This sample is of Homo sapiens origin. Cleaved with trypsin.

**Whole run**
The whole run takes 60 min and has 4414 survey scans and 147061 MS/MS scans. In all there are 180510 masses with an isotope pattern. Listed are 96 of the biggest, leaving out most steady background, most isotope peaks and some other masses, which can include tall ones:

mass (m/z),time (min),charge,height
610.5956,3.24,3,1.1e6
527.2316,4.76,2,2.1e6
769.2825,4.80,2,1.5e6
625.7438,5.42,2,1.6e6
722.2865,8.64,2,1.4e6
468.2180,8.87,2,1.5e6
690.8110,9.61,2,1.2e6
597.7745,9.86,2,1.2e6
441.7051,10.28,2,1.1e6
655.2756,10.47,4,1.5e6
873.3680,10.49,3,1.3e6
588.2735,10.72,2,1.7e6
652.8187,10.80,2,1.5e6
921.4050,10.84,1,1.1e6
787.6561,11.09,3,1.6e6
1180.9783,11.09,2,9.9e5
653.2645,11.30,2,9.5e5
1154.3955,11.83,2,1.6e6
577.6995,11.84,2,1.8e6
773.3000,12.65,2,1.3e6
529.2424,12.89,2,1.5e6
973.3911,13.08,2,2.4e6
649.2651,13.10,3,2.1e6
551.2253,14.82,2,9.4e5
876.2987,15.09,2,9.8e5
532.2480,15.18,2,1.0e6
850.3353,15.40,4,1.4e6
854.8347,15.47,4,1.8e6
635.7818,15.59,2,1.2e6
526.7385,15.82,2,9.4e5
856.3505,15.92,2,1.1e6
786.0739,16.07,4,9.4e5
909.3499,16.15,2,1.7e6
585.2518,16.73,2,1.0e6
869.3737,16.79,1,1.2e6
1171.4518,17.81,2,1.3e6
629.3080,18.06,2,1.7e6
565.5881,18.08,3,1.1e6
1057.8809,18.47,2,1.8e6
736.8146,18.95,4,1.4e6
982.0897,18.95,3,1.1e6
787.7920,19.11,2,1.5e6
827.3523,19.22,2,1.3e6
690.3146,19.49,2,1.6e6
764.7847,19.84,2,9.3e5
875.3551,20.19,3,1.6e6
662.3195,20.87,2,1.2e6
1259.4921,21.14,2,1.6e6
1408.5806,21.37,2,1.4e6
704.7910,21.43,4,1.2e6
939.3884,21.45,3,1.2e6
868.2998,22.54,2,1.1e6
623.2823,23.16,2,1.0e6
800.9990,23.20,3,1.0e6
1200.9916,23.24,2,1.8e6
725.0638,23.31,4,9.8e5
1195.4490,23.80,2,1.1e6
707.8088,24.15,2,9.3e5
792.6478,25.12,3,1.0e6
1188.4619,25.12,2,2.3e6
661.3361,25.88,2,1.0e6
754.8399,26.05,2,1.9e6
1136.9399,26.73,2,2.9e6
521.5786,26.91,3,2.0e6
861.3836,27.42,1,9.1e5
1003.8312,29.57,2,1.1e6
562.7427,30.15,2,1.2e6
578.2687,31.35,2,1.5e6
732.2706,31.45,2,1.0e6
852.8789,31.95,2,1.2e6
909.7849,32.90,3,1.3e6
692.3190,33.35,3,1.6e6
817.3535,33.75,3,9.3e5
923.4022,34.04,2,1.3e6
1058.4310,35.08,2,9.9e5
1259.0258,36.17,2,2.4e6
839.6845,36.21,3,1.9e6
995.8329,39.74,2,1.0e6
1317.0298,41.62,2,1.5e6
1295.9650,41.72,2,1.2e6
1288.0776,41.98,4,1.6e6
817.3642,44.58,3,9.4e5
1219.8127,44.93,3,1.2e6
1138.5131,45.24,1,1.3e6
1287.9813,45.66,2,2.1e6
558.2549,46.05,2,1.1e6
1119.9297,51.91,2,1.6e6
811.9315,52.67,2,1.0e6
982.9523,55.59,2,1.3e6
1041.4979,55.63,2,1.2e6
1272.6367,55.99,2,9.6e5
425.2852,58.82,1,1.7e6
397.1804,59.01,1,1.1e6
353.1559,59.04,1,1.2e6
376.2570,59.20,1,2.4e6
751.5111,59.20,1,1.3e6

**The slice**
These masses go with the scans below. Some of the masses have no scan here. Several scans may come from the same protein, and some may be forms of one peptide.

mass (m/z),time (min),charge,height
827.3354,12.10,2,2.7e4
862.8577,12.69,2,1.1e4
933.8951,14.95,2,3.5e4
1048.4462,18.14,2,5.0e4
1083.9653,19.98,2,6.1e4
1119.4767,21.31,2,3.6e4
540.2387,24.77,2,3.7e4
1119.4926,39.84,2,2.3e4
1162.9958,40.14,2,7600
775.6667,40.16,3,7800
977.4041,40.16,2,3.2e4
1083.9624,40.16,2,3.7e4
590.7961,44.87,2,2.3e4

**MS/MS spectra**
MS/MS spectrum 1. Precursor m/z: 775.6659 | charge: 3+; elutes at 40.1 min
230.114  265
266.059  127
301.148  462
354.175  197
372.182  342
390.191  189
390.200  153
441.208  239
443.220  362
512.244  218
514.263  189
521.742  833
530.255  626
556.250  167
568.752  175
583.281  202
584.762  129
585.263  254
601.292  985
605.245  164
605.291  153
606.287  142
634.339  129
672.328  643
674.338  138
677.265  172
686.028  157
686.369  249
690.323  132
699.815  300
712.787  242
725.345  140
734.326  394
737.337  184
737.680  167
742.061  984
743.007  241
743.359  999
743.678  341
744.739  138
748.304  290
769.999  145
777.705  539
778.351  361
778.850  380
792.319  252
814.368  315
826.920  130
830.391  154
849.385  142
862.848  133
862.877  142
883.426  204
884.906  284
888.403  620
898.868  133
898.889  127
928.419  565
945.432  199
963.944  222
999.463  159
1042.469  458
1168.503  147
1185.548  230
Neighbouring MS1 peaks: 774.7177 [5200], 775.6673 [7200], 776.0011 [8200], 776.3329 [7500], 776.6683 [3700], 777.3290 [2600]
Identified fragments: {"230.114": "b3", "301.148": "b4", "354.175": "b5-H2O", "372.182": "b5", "390.200": "y4", "441.208": "b6-H2O", "443.220": "y5-H2O", "512.244": "b7-H2O", "521.742": "y12 2+", "530.255": "b7", "556.250": "y13-H3PO4 2+", "583.281": "b8-H2O", "584.762": "y14-H3PO4 2+", "601.292": "b8", "605.245": "y13 2+", "605.291": "y7", "672.328": "b9", "677.265": "y15 2+", "712.787": "y16 2+", "725.345": "b10-H2O", "734.326": "y8", "743.007": "precursor-H3PO4 3+", "743.359": "b10", "748.304": "y17 2+", "769.999": "precursor-NH3 3+", "778.351": "y19-H3PO4 2+", "778.850": "y19-H3PO4 2+ isotope", "830.391": "b11", "849.385": "y21-H3PO4 2+", "862.848": "y20 2+", "883.426": "b12-H2O", "884.906": "y22-H3PO4 2+", "888.403": "y10", "928.419": "y23-H3PO4 2+", "945.432": "y11", "963.944": "y24-H3PO4 2+", "999.463": "y25-H3PO4 2+", "1042.469": "y12", "1168.503": "y14-H3PO4", "1185.548": "b16-H3PO4"}
Possible identities: {"SAAAASAAAASAASGS[+79.9663]PGPGEGSAGGEK": "90%", "SAAAASAAAASAAS[+79.9663]GSPGPGEGSAGGEK": "5%"}
The doubt is over which residue is modified.

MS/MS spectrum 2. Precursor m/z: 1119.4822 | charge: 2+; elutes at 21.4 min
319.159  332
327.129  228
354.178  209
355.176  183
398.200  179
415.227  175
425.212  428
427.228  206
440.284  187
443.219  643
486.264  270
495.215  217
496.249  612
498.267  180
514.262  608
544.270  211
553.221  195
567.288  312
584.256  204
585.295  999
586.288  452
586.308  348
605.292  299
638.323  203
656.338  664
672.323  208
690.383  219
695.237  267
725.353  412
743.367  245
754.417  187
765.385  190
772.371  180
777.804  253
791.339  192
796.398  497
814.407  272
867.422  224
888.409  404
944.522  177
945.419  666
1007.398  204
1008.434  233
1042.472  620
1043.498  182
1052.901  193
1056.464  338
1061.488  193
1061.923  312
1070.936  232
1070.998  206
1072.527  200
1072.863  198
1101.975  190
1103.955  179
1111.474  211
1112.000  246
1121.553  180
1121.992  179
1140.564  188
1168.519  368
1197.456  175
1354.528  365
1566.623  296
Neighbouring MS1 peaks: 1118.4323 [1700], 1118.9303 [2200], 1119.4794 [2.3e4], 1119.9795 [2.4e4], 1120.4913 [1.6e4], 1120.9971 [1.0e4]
Compared with scan 1, the neutral mass is about 87.03 Da lighter. Shared peaks include scan 1's y7, y10, y11 and y12. Shifted by that mass: that scan's b7 to 443.219 (b6 here), b8 to 514.262 (b7 here), b9 to 585.295 (b8 here), b10 to 656.338 (b9 here), b11 to 743.367 (b10 here).
Identified fragments: {"354.178": "b5-H2O", "415.227": "a6", "425.212": "b6-H2O", "443.219": "b6", "486.264": "a7", "496.249": "b7-H2O", "514.262": "b7", "567.288": "b8-H2O", "585.295": "b8", "605.292": "y7", "638.323": "b9-H2O", "656.338": "b9", "725.353": "b10-H2O", "743.367": "b10", "791.339": "y9", "796.398": "b11-H2O", "814.407": "b11", "867.422": "b12-H2O", "888.409": "y10", "945.419": "y11", "1042.472": "y12", "1168.519": "y14-H3PO4"}
Possible identities: {"AAAASAAAASAASGS[+79.9663]PGPGEGSAGGEK": "80%", "AAAASAAAASAAS[+79.9663]GSPGPGEGSAGGEK": "10%"}
The doubt is over which residue is modified.

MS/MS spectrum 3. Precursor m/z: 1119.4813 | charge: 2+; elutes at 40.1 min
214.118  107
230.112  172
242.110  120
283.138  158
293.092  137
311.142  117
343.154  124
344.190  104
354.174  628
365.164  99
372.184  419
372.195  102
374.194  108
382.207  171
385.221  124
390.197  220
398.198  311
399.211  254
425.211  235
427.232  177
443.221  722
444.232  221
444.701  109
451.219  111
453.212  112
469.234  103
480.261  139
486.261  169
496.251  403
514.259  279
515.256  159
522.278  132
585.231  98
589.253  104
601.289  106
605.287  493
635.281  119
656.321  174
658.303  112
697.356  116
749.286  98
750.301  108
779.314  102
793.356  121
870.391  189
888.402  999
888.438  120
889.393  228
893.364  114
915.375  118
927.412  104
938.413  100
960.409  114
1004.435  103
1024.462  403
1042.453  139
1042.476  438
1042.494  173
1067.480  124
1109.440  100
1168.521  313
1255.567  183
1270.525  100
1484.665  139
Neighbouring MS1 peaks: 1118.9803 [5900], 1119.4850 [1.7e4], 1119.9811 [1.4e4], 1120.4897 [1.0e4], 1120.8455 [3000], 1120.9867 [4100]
Against scan 1, this peptide measures about 87.03 Da lighter. Recurring here: that scan's y4, y7, y10 and y12. Shifted by that mass: scan 1's b4 to 214.118 (b3 here), b7 to 443.221 (b6 here), b8 to 514.259 (b7 here).
Identified fragments: {"214.118": "b3", "230.112": "int(AAS)", "344.190": "a5", "354.174": "b5-H2O", "372.184": "b5", "390.197": "y4", "425.211": "b6-H2O", "443.221": "b6", "496.251": "b7-H2O", "514.259": "b7", "605.287": "y7", "870.391": "y10-H2O", "888.402": "y10", "927.412": "y11-H2O", "1024.462": "y12-H2O", "1042.476": "y12", "1168.521": "y14-H3PO4", "1484.665": "y18-H3PO4"}
Possible identities: {"AAAASAAAASAASGS[+79.9663]PGPGEGSAGGEK": "85%", "AAAASAAAASAAS[+79.9663]GSPGPGEGSAGGEK": "5%"}
The doubt is over which residue is modified.

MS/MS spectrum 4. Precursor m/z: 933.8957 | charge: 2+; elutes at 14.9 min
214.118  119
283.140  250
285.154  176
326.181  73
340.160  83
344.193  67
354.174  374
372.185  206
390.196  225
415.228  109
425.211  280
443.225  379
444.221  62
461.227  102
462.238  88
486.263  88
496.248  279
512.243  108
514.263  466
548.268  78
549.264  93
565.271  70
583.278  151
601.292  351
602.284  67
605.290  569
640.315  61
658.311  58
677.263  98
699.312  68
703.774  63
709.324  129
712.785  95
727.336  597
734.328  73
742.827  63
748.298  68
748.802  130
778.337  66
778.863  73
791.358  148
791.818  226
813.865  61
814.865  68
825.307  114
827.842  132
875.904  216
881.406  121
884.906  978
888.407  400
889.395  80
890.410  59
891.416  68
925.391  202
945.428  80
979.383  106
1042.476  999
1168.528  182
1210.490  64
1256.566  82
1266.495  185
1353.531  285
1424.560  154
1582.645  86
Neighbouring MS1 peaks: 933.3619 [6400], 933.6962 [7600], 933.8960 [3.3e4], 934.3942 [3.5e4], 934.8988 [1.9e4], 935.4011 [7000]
Compared with scan 3, the neutral mass is about 371.17 Da lighter. Shared peaks include scan 3's b3, b5, b6, b7, y4, y7, y10 and y12.
Identified fragments: {"214.118": "b3", "285.154": "b4", "344.193": "a5", "354.174": "b5-H2O", "372.185": "b5", "390.196": "y4", "415.228": "a6", "425.211": "b6-H2O", "443.225": "b6", "461.227": "y5", "486.263": "a7", "496.248": "b7-H2O", "514.263": "b7", "548.268": "y6", "583.278": "b8-H2O", "601.292": "b8", "605.290": "y7", "640.315": "b9-H2O", "658.311": "b9", "677.263": "y15 2+", "699.312": "y17-H3PO4 2+", "703.774": "y16-H2O 2+", "712.785": "y16 2+", "727.336": "b10-H3PO4", "734.328": "y8", "742.827": "y18-H3PO4 2+", "748.298": "y17 2+", "791.358": "y9", "791.818": "y18 2+", "813.865": "y20-H3PO4 2+", "825.307": "b10", "881.406": "b12-H3PO4", "884.906": "precursor-H3PO4 2+", "888.407": "y10", "925.391": "precursor-NH3 2+", "945.428": "y11", "979.383": "b12", "1042.476": "y12", "1168.528": "y14-H3PO4", "1266.495": "y14", "1353.531": "y15", "1424.560": "y16", "1582.645": "y18"}
Possible identities: {"AAAASAASGS[+79.9663]PGPGEGSAGGEK": "99%"}

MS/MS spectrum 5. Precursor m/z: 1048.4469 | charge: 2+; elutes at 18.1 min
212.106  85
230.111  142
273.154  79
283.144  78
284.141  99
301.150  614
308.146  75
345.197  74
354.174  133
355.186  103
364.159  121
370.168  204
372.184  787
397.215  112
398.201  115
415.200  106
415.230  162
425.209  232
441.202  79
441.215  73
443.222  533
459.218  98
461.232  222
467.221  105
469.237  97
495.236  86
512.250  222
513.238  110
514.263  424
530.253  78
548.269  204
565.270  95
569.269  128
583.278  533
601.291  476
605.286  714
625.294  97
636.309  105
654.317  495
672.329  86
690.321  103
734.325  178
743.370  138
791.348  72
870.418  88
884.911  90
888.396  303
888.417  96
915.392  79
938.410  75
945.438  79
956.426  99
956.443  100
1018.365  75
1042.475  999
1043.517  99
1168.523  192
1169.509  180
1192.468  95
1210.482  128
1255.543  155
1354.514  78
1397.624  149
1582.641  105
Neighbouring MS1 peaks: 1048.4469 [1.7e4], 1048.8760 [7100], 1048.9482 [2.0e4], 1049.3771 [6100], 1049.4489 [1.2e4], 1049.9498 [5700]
Compared with scan 3, this peptide measures about 142.07 Da lighter. Recurring here: scan 3's y7, y10 and y12. Moved by the same mass: scan 3's b5 to 230.111 (b3 here), b6 to 301.150 (b4 here), b7 to 372.184 (b5 here).
Identified fragments: {"212.106": "b3-H2O", "230.111": "b3", "273.154": "a4", "283.144": "b4-H2O", "301.150": "b4", "354.174": "b5-H2O", "372.184": "b5", "415.230": "a6", "425.209": "b6-H2O", "443.222": "b6", "461.232": "y5", "513.238": "y12-NH3 2+", "514.263": "b7", "530.253": "y6-H2O", "548.269": "y6", "583.278": "b8-H2O", "601.291": "b8", "605.286": "y7", "654.317": "b9-H2O", "672.329": "b9", "734.325": "y8", "743.370": "b10", "791.348": "y9", "884.911": "y22-H3PO4 2+", "888.396": "y10", "945.438": "y11", "956.443": "b13-H3PO4", "1042.475": "y12", "1168.523": "y14-H3PO4", "1192.468": "y13-NH3", "1255.543": "y15-H3PO4", "1397.624": "y17-H3PO4", "1582.641": "y18"}
Possible identities: {"AASAAAASAASGS[+79.9663]PGPGEGSAGGEK": "85%", "AASAAAASAAS[+79.9663]GSPGPGEGSAGGEK": "10%"}
The doubt is over which residue is modified.

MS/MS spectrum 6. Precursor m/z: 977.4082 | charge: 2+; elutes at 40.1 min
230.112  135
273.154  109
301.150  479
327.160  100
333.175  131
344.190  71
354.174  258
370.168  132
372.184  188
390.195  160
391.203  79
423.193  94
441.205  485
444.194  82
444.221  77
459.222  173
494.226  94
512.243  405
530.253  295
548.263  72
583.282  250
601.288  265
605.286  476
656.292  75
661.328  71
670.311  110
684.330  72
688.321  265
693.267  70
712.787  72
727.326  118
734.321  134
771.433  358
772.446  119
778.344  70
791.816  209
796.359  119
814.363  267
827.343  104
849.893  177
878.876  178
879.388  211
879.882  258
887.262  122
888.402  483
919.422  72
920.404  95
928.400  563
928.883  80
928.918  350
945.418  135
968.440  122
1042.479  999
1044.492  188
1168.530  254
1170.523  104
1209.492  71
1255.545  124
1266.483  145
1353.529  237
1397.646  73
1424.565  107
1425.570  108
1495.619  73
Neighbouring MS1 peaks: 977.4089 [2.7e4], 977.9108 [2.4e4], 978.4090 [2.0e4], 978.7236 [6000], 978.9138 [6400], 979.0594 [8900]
Against scan 4, the neutral mass is about 87.02 Da heavier. The peaks in common include scan 4's y10, y11, y12, y14, y15, y16, y16 2+ and y18 2+. Shifted by that mass: that scan's b3 to 301.150 (b4 here), b4 to 372.184 (b5 here), b5 to 459.222 (b6 here), b6 to 530.253 (b7 here), b7 to 601.288 (b8 here).
Identified fragments: {"230.112": "b3", "273.154": "a4", "301.150": "b4", "333.175": "y3", "344.190": "a5", "354.174": "b5-H2O", "372.184": "b5", "390.195": "y4", "441.205": "b6-H2O", "459.222": "b6", "512.243": "b7-H2O", "530.253": "b7", "548.263": "y6", "583.282": "b8-H2O", "601.288": "b8", "605.286": "y7", "670.311": "b9-H2O", "688.321": "b9", "712.787": "y16 2+", "727.326": "b10-H2O", "734.321": "y8", "778.344": "y19-H3PO4 2+", "791.816": "y18 2+", "814.363": "b11-H3PO4", "827.343": "y19 2+", "888.402": "y10", "928.400": "y11-NH3", "945.418": "y11", "968.440": "b13-H3PO4", "1042.479": "y12", "1168.530": "y14-H3PO4", "1209.492": "y13", "1255.545": "y15-H3PO4", "1266.483": "y14", "1353.529": "y15", "1397.646": "y17-H3PO4", "1424.565": "y16", "1425.570": "y16 isotope", "1495.619": "y17"}
Possible identities: {"SAAAASAASGS[+79.9663]PGPGEGSAGGEK": "99%"}

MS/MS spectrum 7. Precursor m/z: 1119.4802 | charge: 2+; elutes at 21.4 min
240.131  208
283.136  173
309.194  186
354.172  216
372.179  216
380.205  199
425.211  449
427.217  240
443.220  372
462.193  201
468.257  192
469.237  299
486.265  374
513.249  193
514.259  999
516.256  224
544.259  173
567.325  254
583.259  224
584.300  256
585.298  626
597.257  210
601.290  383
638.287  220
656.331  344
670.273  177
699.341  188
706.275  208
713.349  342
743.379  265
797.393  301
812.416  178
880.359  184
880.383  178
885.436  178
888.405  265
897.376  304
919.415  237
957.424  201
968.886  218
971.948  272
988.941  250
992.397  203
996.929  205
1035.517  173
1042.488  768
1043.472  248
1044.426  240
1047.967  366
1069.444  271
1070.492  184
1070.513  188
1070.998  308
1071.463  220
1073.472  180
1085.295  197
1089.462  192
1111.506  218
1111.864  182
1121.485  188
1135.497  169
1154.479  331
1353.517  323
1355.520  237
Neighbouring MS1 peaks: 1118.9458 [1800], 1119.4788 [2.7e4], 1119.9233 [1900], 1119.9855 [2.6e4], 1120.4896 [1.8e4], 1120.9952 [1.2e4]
The same precursor as scan 3, but 19 min earlier. Recurring here: scan 3's b5, b6, b7, y10 and y12.
Identified fragments: {"354.172": "b5-H2O", "372.179": "b5", "425.211": "b6-H2O", "443.220": "b6", "486.265": "a7", "514.259": "b7", "585.298": "b8", "656.331": "b9", "743.379": "b10", "885.436": "b12", "888.405": "y10", "968.886": "y23-NH3 2+", "1042.488": "y12", "1070.492": "precursor-H3PO4 2+", "1070.998": "precursor-H3PO4 2+ isotope", "1111.506": "y13-H3PO4", "1353.517": "y15"}
Possible identities: {"AAAASAAAASAASGS[+79.9663]PGPGEGSAGGEK": "80%", "AAAASAAAASAAS[+79.9663]GSPGPGEGSAGGEK": "5%"}
The doubt is over which residue is modified.

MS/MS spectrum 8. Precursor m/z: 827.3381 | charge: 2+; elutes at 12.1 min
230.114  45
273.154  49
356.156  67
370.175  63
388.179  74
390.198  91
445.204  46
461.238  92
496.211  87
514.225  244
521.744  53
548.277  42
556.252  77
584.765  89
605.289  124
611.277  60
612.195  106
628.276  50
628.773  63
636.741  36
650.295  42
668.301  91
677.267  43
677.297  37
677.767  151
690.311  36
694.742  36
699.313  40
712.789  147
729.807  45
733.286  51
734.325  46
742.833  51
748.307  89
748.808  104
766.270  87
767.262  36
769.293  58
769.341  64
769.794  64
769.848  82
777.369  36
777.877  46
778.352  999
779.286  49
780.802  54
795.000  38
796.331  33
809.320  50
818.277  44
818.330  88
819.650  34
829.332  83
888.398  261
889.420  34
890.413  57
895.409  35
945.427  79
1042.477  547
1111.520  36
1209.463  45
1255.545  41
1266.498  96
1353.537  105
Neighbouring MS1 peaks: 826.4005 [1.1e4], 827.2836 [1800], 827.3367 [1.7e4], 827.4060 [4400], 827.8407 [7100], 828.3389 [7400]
Relative to scan 4, this peptide measures about 213.12 Da lighter. Shared peaks include scan 4's y10, y11, y12, y14, y15, y15 2+, y16 2+ and y17 2+. Moved by the same mass: that scan's b6 to 230.114 (b3 here), b8 to 388.179 (b5 here), b9 to 445.204 (b6 here), b10 to 612.195 (b7 here), b12 to 766.270 (b9 here).
Identified fragments: {"230.114": "b3", "370.175": "b5-H2O", "388.179": "b5", "390.198": "y4", "445.204": "b6", "461.238": "y5", "514.225": "b7-H3PO4", "521.744": "y12 2+", "548.277": "y6", "556.252": "y13-H3PO4 2+", "584.765": "y14-H3PO4 2+", "605.289": "y7", "611.277": "b8-H3PO4", "612.195": "b7", "628.276": "y15-H3PO4 2+", "628.773": "y15-H3PO4 2+ isotope", "668.301": "b9-H3PO4", "677.267": "y15 2+", "699.313": "y17-H3PO4 2+", "712.789": "y16 2+", "734.325": "y8", "742.833": "y18-H3PO4 2+", "748.307": "y17 2+", "748.808": "y17 2+ isotope", "766.270": "b9", "778.352": "precursor-H3PO4 2+", "818.330": "precursor-H2O 2+", "888.398": "y10", "945.427": "y11", "1042.477": "y12", "1111.520": "y13-H3PO4", "1209.463": "y13", "1255.545": "y15-H3PO4", "1266.498": "y14", "1353.537": "y15"}
Possible identities: {"ASAASGS[+79.9663]PGPGEGSAGGEK": "99%"}

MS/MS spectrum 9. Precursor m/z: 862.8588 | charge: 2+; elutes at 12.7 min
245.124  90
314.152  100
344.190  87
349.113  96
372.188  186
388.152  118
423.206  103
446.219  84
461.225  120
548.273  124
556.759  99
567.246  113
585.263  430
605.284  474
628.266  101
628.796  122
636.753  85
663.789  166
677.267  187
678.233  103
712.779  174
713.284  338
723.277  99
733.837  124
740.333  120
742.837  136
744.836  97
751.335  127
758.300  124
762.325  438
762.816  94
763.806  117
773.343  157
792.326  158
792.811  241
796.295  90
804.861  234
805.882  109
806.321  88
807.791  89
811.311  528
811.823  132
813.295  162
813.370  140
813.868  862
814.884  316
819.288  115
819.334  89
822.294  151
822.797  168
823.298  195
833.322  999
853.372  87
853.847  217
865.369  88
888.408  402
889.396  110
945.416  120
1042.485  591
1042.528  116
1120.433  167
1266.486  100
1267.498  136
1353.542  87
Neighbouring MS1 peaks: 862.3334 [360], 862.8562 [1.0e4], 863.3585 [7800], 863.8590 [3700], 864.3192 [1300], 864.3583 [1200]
Against scan 8, this peptide measures about 71.04 Da heavier. Shared peaks include that scan's y7, y10, y11, y12, y14, y15, y15 2+ and y16 2+.
Identified fragments: {"372.188": "b5", "548.273": "y6", "585.263": "b8-H3PO4", "605.284": "y7", "663.789": "y16-H3PO4 2+", "677.267": "y15 2+", "712.779": "y16 2+", "742.837": "y18-H3PO4 2+", "773.343": "y9-H2O", "813.868": "precursor-H3PO4 2+", "819.288": "b10-H2O", "853.847": "precursor-H2O 2+", "888.408": "y10", "945.416": "y11", "1042.485": "y12", "1120.433": "b13", "1266.486": "y14", "1267.498": "y14 isotope", "1353.542": "y15"}
Possible identities: {"AASAASGS[+79.9663]PGPGEGSAGGEK": "55%", "AASAAS[+79.9663]GSPGPGEGSAGGEK": "35%"}
The doubt is over which residue is modified.

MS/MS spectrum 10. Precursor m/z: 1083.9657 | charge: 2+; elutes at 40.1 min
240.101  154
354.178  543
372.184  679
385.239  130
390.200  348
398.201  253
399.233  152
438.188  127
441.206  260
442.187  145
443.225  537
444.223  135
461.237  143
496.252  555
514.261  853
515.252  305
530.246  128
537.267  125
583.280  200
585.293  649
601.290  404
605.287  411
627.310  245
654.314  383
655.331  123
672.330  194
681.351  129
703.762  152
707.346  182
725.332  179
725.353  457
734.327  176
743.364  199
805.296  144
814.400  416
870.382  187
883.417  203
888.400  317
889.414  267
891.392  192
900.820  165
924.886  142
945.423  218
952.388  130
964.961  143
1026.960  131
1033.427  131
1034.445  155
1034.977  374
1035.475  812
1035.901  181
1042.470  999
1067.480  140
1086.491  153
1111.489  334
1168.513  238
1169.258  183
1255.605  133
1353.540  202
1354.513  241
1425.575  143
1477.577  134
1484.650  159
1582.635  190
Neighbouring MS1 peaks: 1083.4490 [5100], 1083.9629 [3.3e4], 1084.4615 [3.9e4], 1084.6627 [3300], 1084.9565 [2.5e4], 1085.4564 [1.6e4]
Compared with scan 3, the neutral mass is about 71.03 Da lighter. Recurring here: that scan's y4, y7, y10 and y12. Shifted by that mass: scan 3's b6 to 372.184 (b5 here), b7 to 443.225 (b6 here).
Identified fragments: {"354.178": "b5-H2O", "372.184": "b5", "390.200": "y4", "443.225": "b6", "461.237": "y5", "496.252": "b7-H2O", "514.261": "b7", "585.293": "b8", "605.287": "y7", "654.314": "b9-H2O", "672.330": "b9", "725.353": "b10-H2O", "734.327": "y8", "743.364": "b10", "814.400": "b11", "870.382": "y10-H2O", "883.417": "b12-H2O", "888.400": "y10", "924.886": "y22-H2O 2+", "945.423": "y11", "1034.977": "precursor-H3PO4 2+", "1035.475": "precursor-H3PO4 2+ isotope", "1042.470": "y12", "1111.489": "y13-H3PO4", "1168.513": "y14-H3PO4", "1353.540": "y15", "1477.577": "y17-H2O", "1484.650": "y18-H3PO4", "1582.635": "y18"}
Possible identities: {"AAASAAAASAASGS[+79.9663]PGPGEGSAGGEK": "95%"}

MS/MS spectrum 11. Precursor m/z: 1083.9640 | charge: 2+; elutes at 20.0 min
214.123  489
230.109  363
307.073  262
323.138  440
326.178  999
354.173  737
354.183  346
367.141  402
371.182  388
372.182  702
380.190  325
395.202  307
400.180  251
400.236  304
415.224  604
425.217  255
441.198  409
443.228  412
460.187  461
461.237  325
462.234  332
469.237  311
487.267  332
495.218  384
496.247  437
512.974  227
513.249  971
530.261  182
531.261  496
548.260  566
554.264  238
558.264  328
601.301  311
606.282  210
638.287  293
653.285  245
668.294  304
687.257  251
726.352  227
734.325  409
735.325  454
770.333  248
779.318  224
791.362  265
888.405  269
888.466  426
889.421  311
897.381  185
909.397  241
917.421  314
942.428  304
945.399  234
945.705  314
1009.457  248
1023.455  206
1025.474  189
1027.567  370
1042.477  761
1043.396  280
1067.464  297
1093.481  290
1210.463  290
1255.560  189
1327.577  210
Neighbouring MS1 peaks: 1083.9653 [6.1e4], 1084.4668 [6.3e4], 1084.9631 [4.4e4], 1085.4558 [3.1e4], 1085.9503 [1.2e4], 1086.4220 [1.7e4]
The same precursor as scan 10, but 20 min earlier. The peaks in common include scan 10's b5, b6, y5, y8, y10 and y12.
Identified fragments: {"354.173": "b5-H2O", "372.182": "b5", "425.217": "b6-H2O", "443.228": "b6", "461.237": "y5", "495.218": "int(PGPGEG)", "496.247": "b7-H2O", "530.261": "y6-H2O", "548.260": "y6", "734.325": "y8", "791.362": "y9", "888.405": "y10", "1042.477": "y12", "1255.560": "y15-H3PO4"}
Possible identities: {"AAASAAAASAASGS[+79.9663]PGPGEGSAGGEK": "65%", "AAASAAAASAAS[+79.9663]GSPGPGEGSAGGEK": "15%", "AAASAAAAS[+79.9663]AASGSPGPGEGSAGGEK": "5%"}
The doubt is over which residue is modified.

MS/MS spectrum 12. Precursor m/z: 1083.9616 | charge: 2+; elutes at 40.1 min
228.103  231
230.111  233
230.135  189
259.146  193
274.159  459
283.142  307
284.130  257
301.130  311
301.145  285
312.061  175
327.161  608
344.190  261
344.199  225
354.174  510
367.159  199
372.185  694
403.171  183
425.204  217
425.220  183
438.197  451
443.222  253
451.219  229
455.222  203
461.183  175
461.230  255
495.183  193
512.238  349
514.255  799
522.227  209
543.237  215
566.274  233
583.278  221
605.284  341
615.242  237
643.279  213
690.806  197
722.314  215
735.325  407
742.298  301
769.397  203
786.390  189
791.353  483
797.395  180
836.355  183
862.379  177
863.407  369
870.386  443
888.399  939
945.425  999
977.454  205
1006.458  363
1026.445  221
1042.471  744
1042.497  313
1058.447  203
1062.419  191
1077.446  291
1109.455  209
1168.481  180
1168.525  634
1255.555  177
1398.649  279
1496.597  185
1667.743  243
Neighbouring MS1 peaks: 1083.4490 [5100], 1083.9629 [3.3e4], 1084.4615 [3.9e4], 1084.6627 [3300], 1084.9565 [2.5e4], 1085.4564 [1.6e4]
Same precursor as scan 10 and at about the same time. Recurring here: that scan's b5, b6, b7, y5, y7, y10, y11 and y12.
Identified fragments: {"230.111": "int(AAS)", "283.142": "b4-H2O", "301.145": "b4", "344.190": "a5", "354.174": "b5-H2O", "372.185": "b5", "425.204": "b6-H2O", "438.197": "int(PGPGE)", "443.222": "b6", "461.230": "y5", "514.255": "b7", "605.284": "y7", "791.353": "y9", "870.386": "y10-H2O", "888.399": "y10", "945.425": "y11", "1042.471": "y12", "1168.525": "y14-H3PO4", "1255.555": "y15-H3PO4"}
Possible identities: {"AAASAAAASAASGS[+79.9663]PGPGEGSAGGEK": "80%", "AAASAAAASAAS[+79.9663]GSPGPGEGSAGGEK": "5%"}
The doubt is over which residue is modified.

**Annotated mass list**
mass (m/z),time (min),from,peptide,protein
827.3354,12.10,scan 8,ASAASGS[+79.9663]PGPGEGSAGGEK,TRIM28
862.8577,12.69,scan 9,AASAASGS[+79.9663]PGPGEGSAGGEK (site uncertain),TRIM28
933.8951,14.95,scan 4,AAAASAASGS[+79.9663]PGPGEGSAGGEK,TRIM28
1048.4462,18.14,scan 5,AASAAAASAASGS[+79.9663]PGPGEGSAGGEK (site uncertain),TRIM28
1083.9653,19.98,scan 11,AAASAAAASAASGS[+79.9663]PGPGEGSAGGEK (site uncertain),TRIM28
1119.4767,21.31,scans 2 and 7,AAAASAAAASAASGS[+79.9663]PGPGEGSAGGEK (site uncertain),TRIM28
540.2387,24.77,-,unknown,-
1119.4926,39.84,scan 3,AAAASAAAASAASGS[+79.9663]PGPGEGSAGGEK (site uncertain),TRIM28
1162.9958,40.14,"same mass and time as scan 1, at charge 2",SAAAASAAAASAASGS[+79.9663]PGPGEGSAGGEK (site uncertain),TRIM28
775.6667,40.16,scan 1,SAAAASAAAASAASGS[+79.9663]PGPGEGSAGGEK (site uncertain),TRIM28
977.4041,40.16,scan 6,SAAAASAASGS[+79.9663]PGPGEGSAGGEK,TRIM28
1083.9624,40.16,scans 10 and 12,AAASAAAASAASGS[+79.9663]PGPGEGSAGGEK,TRIM28
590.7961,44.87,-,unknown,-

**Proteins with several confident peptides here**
- Scans 1, 2, 3, 4, 5, 6, 7, 8, 9, 10, 11 and 12: 8 peptides of Transcription intermediary factor 1-beta (TRIM28, Q13263). These scans cover residues 4-31 of its 835 residues.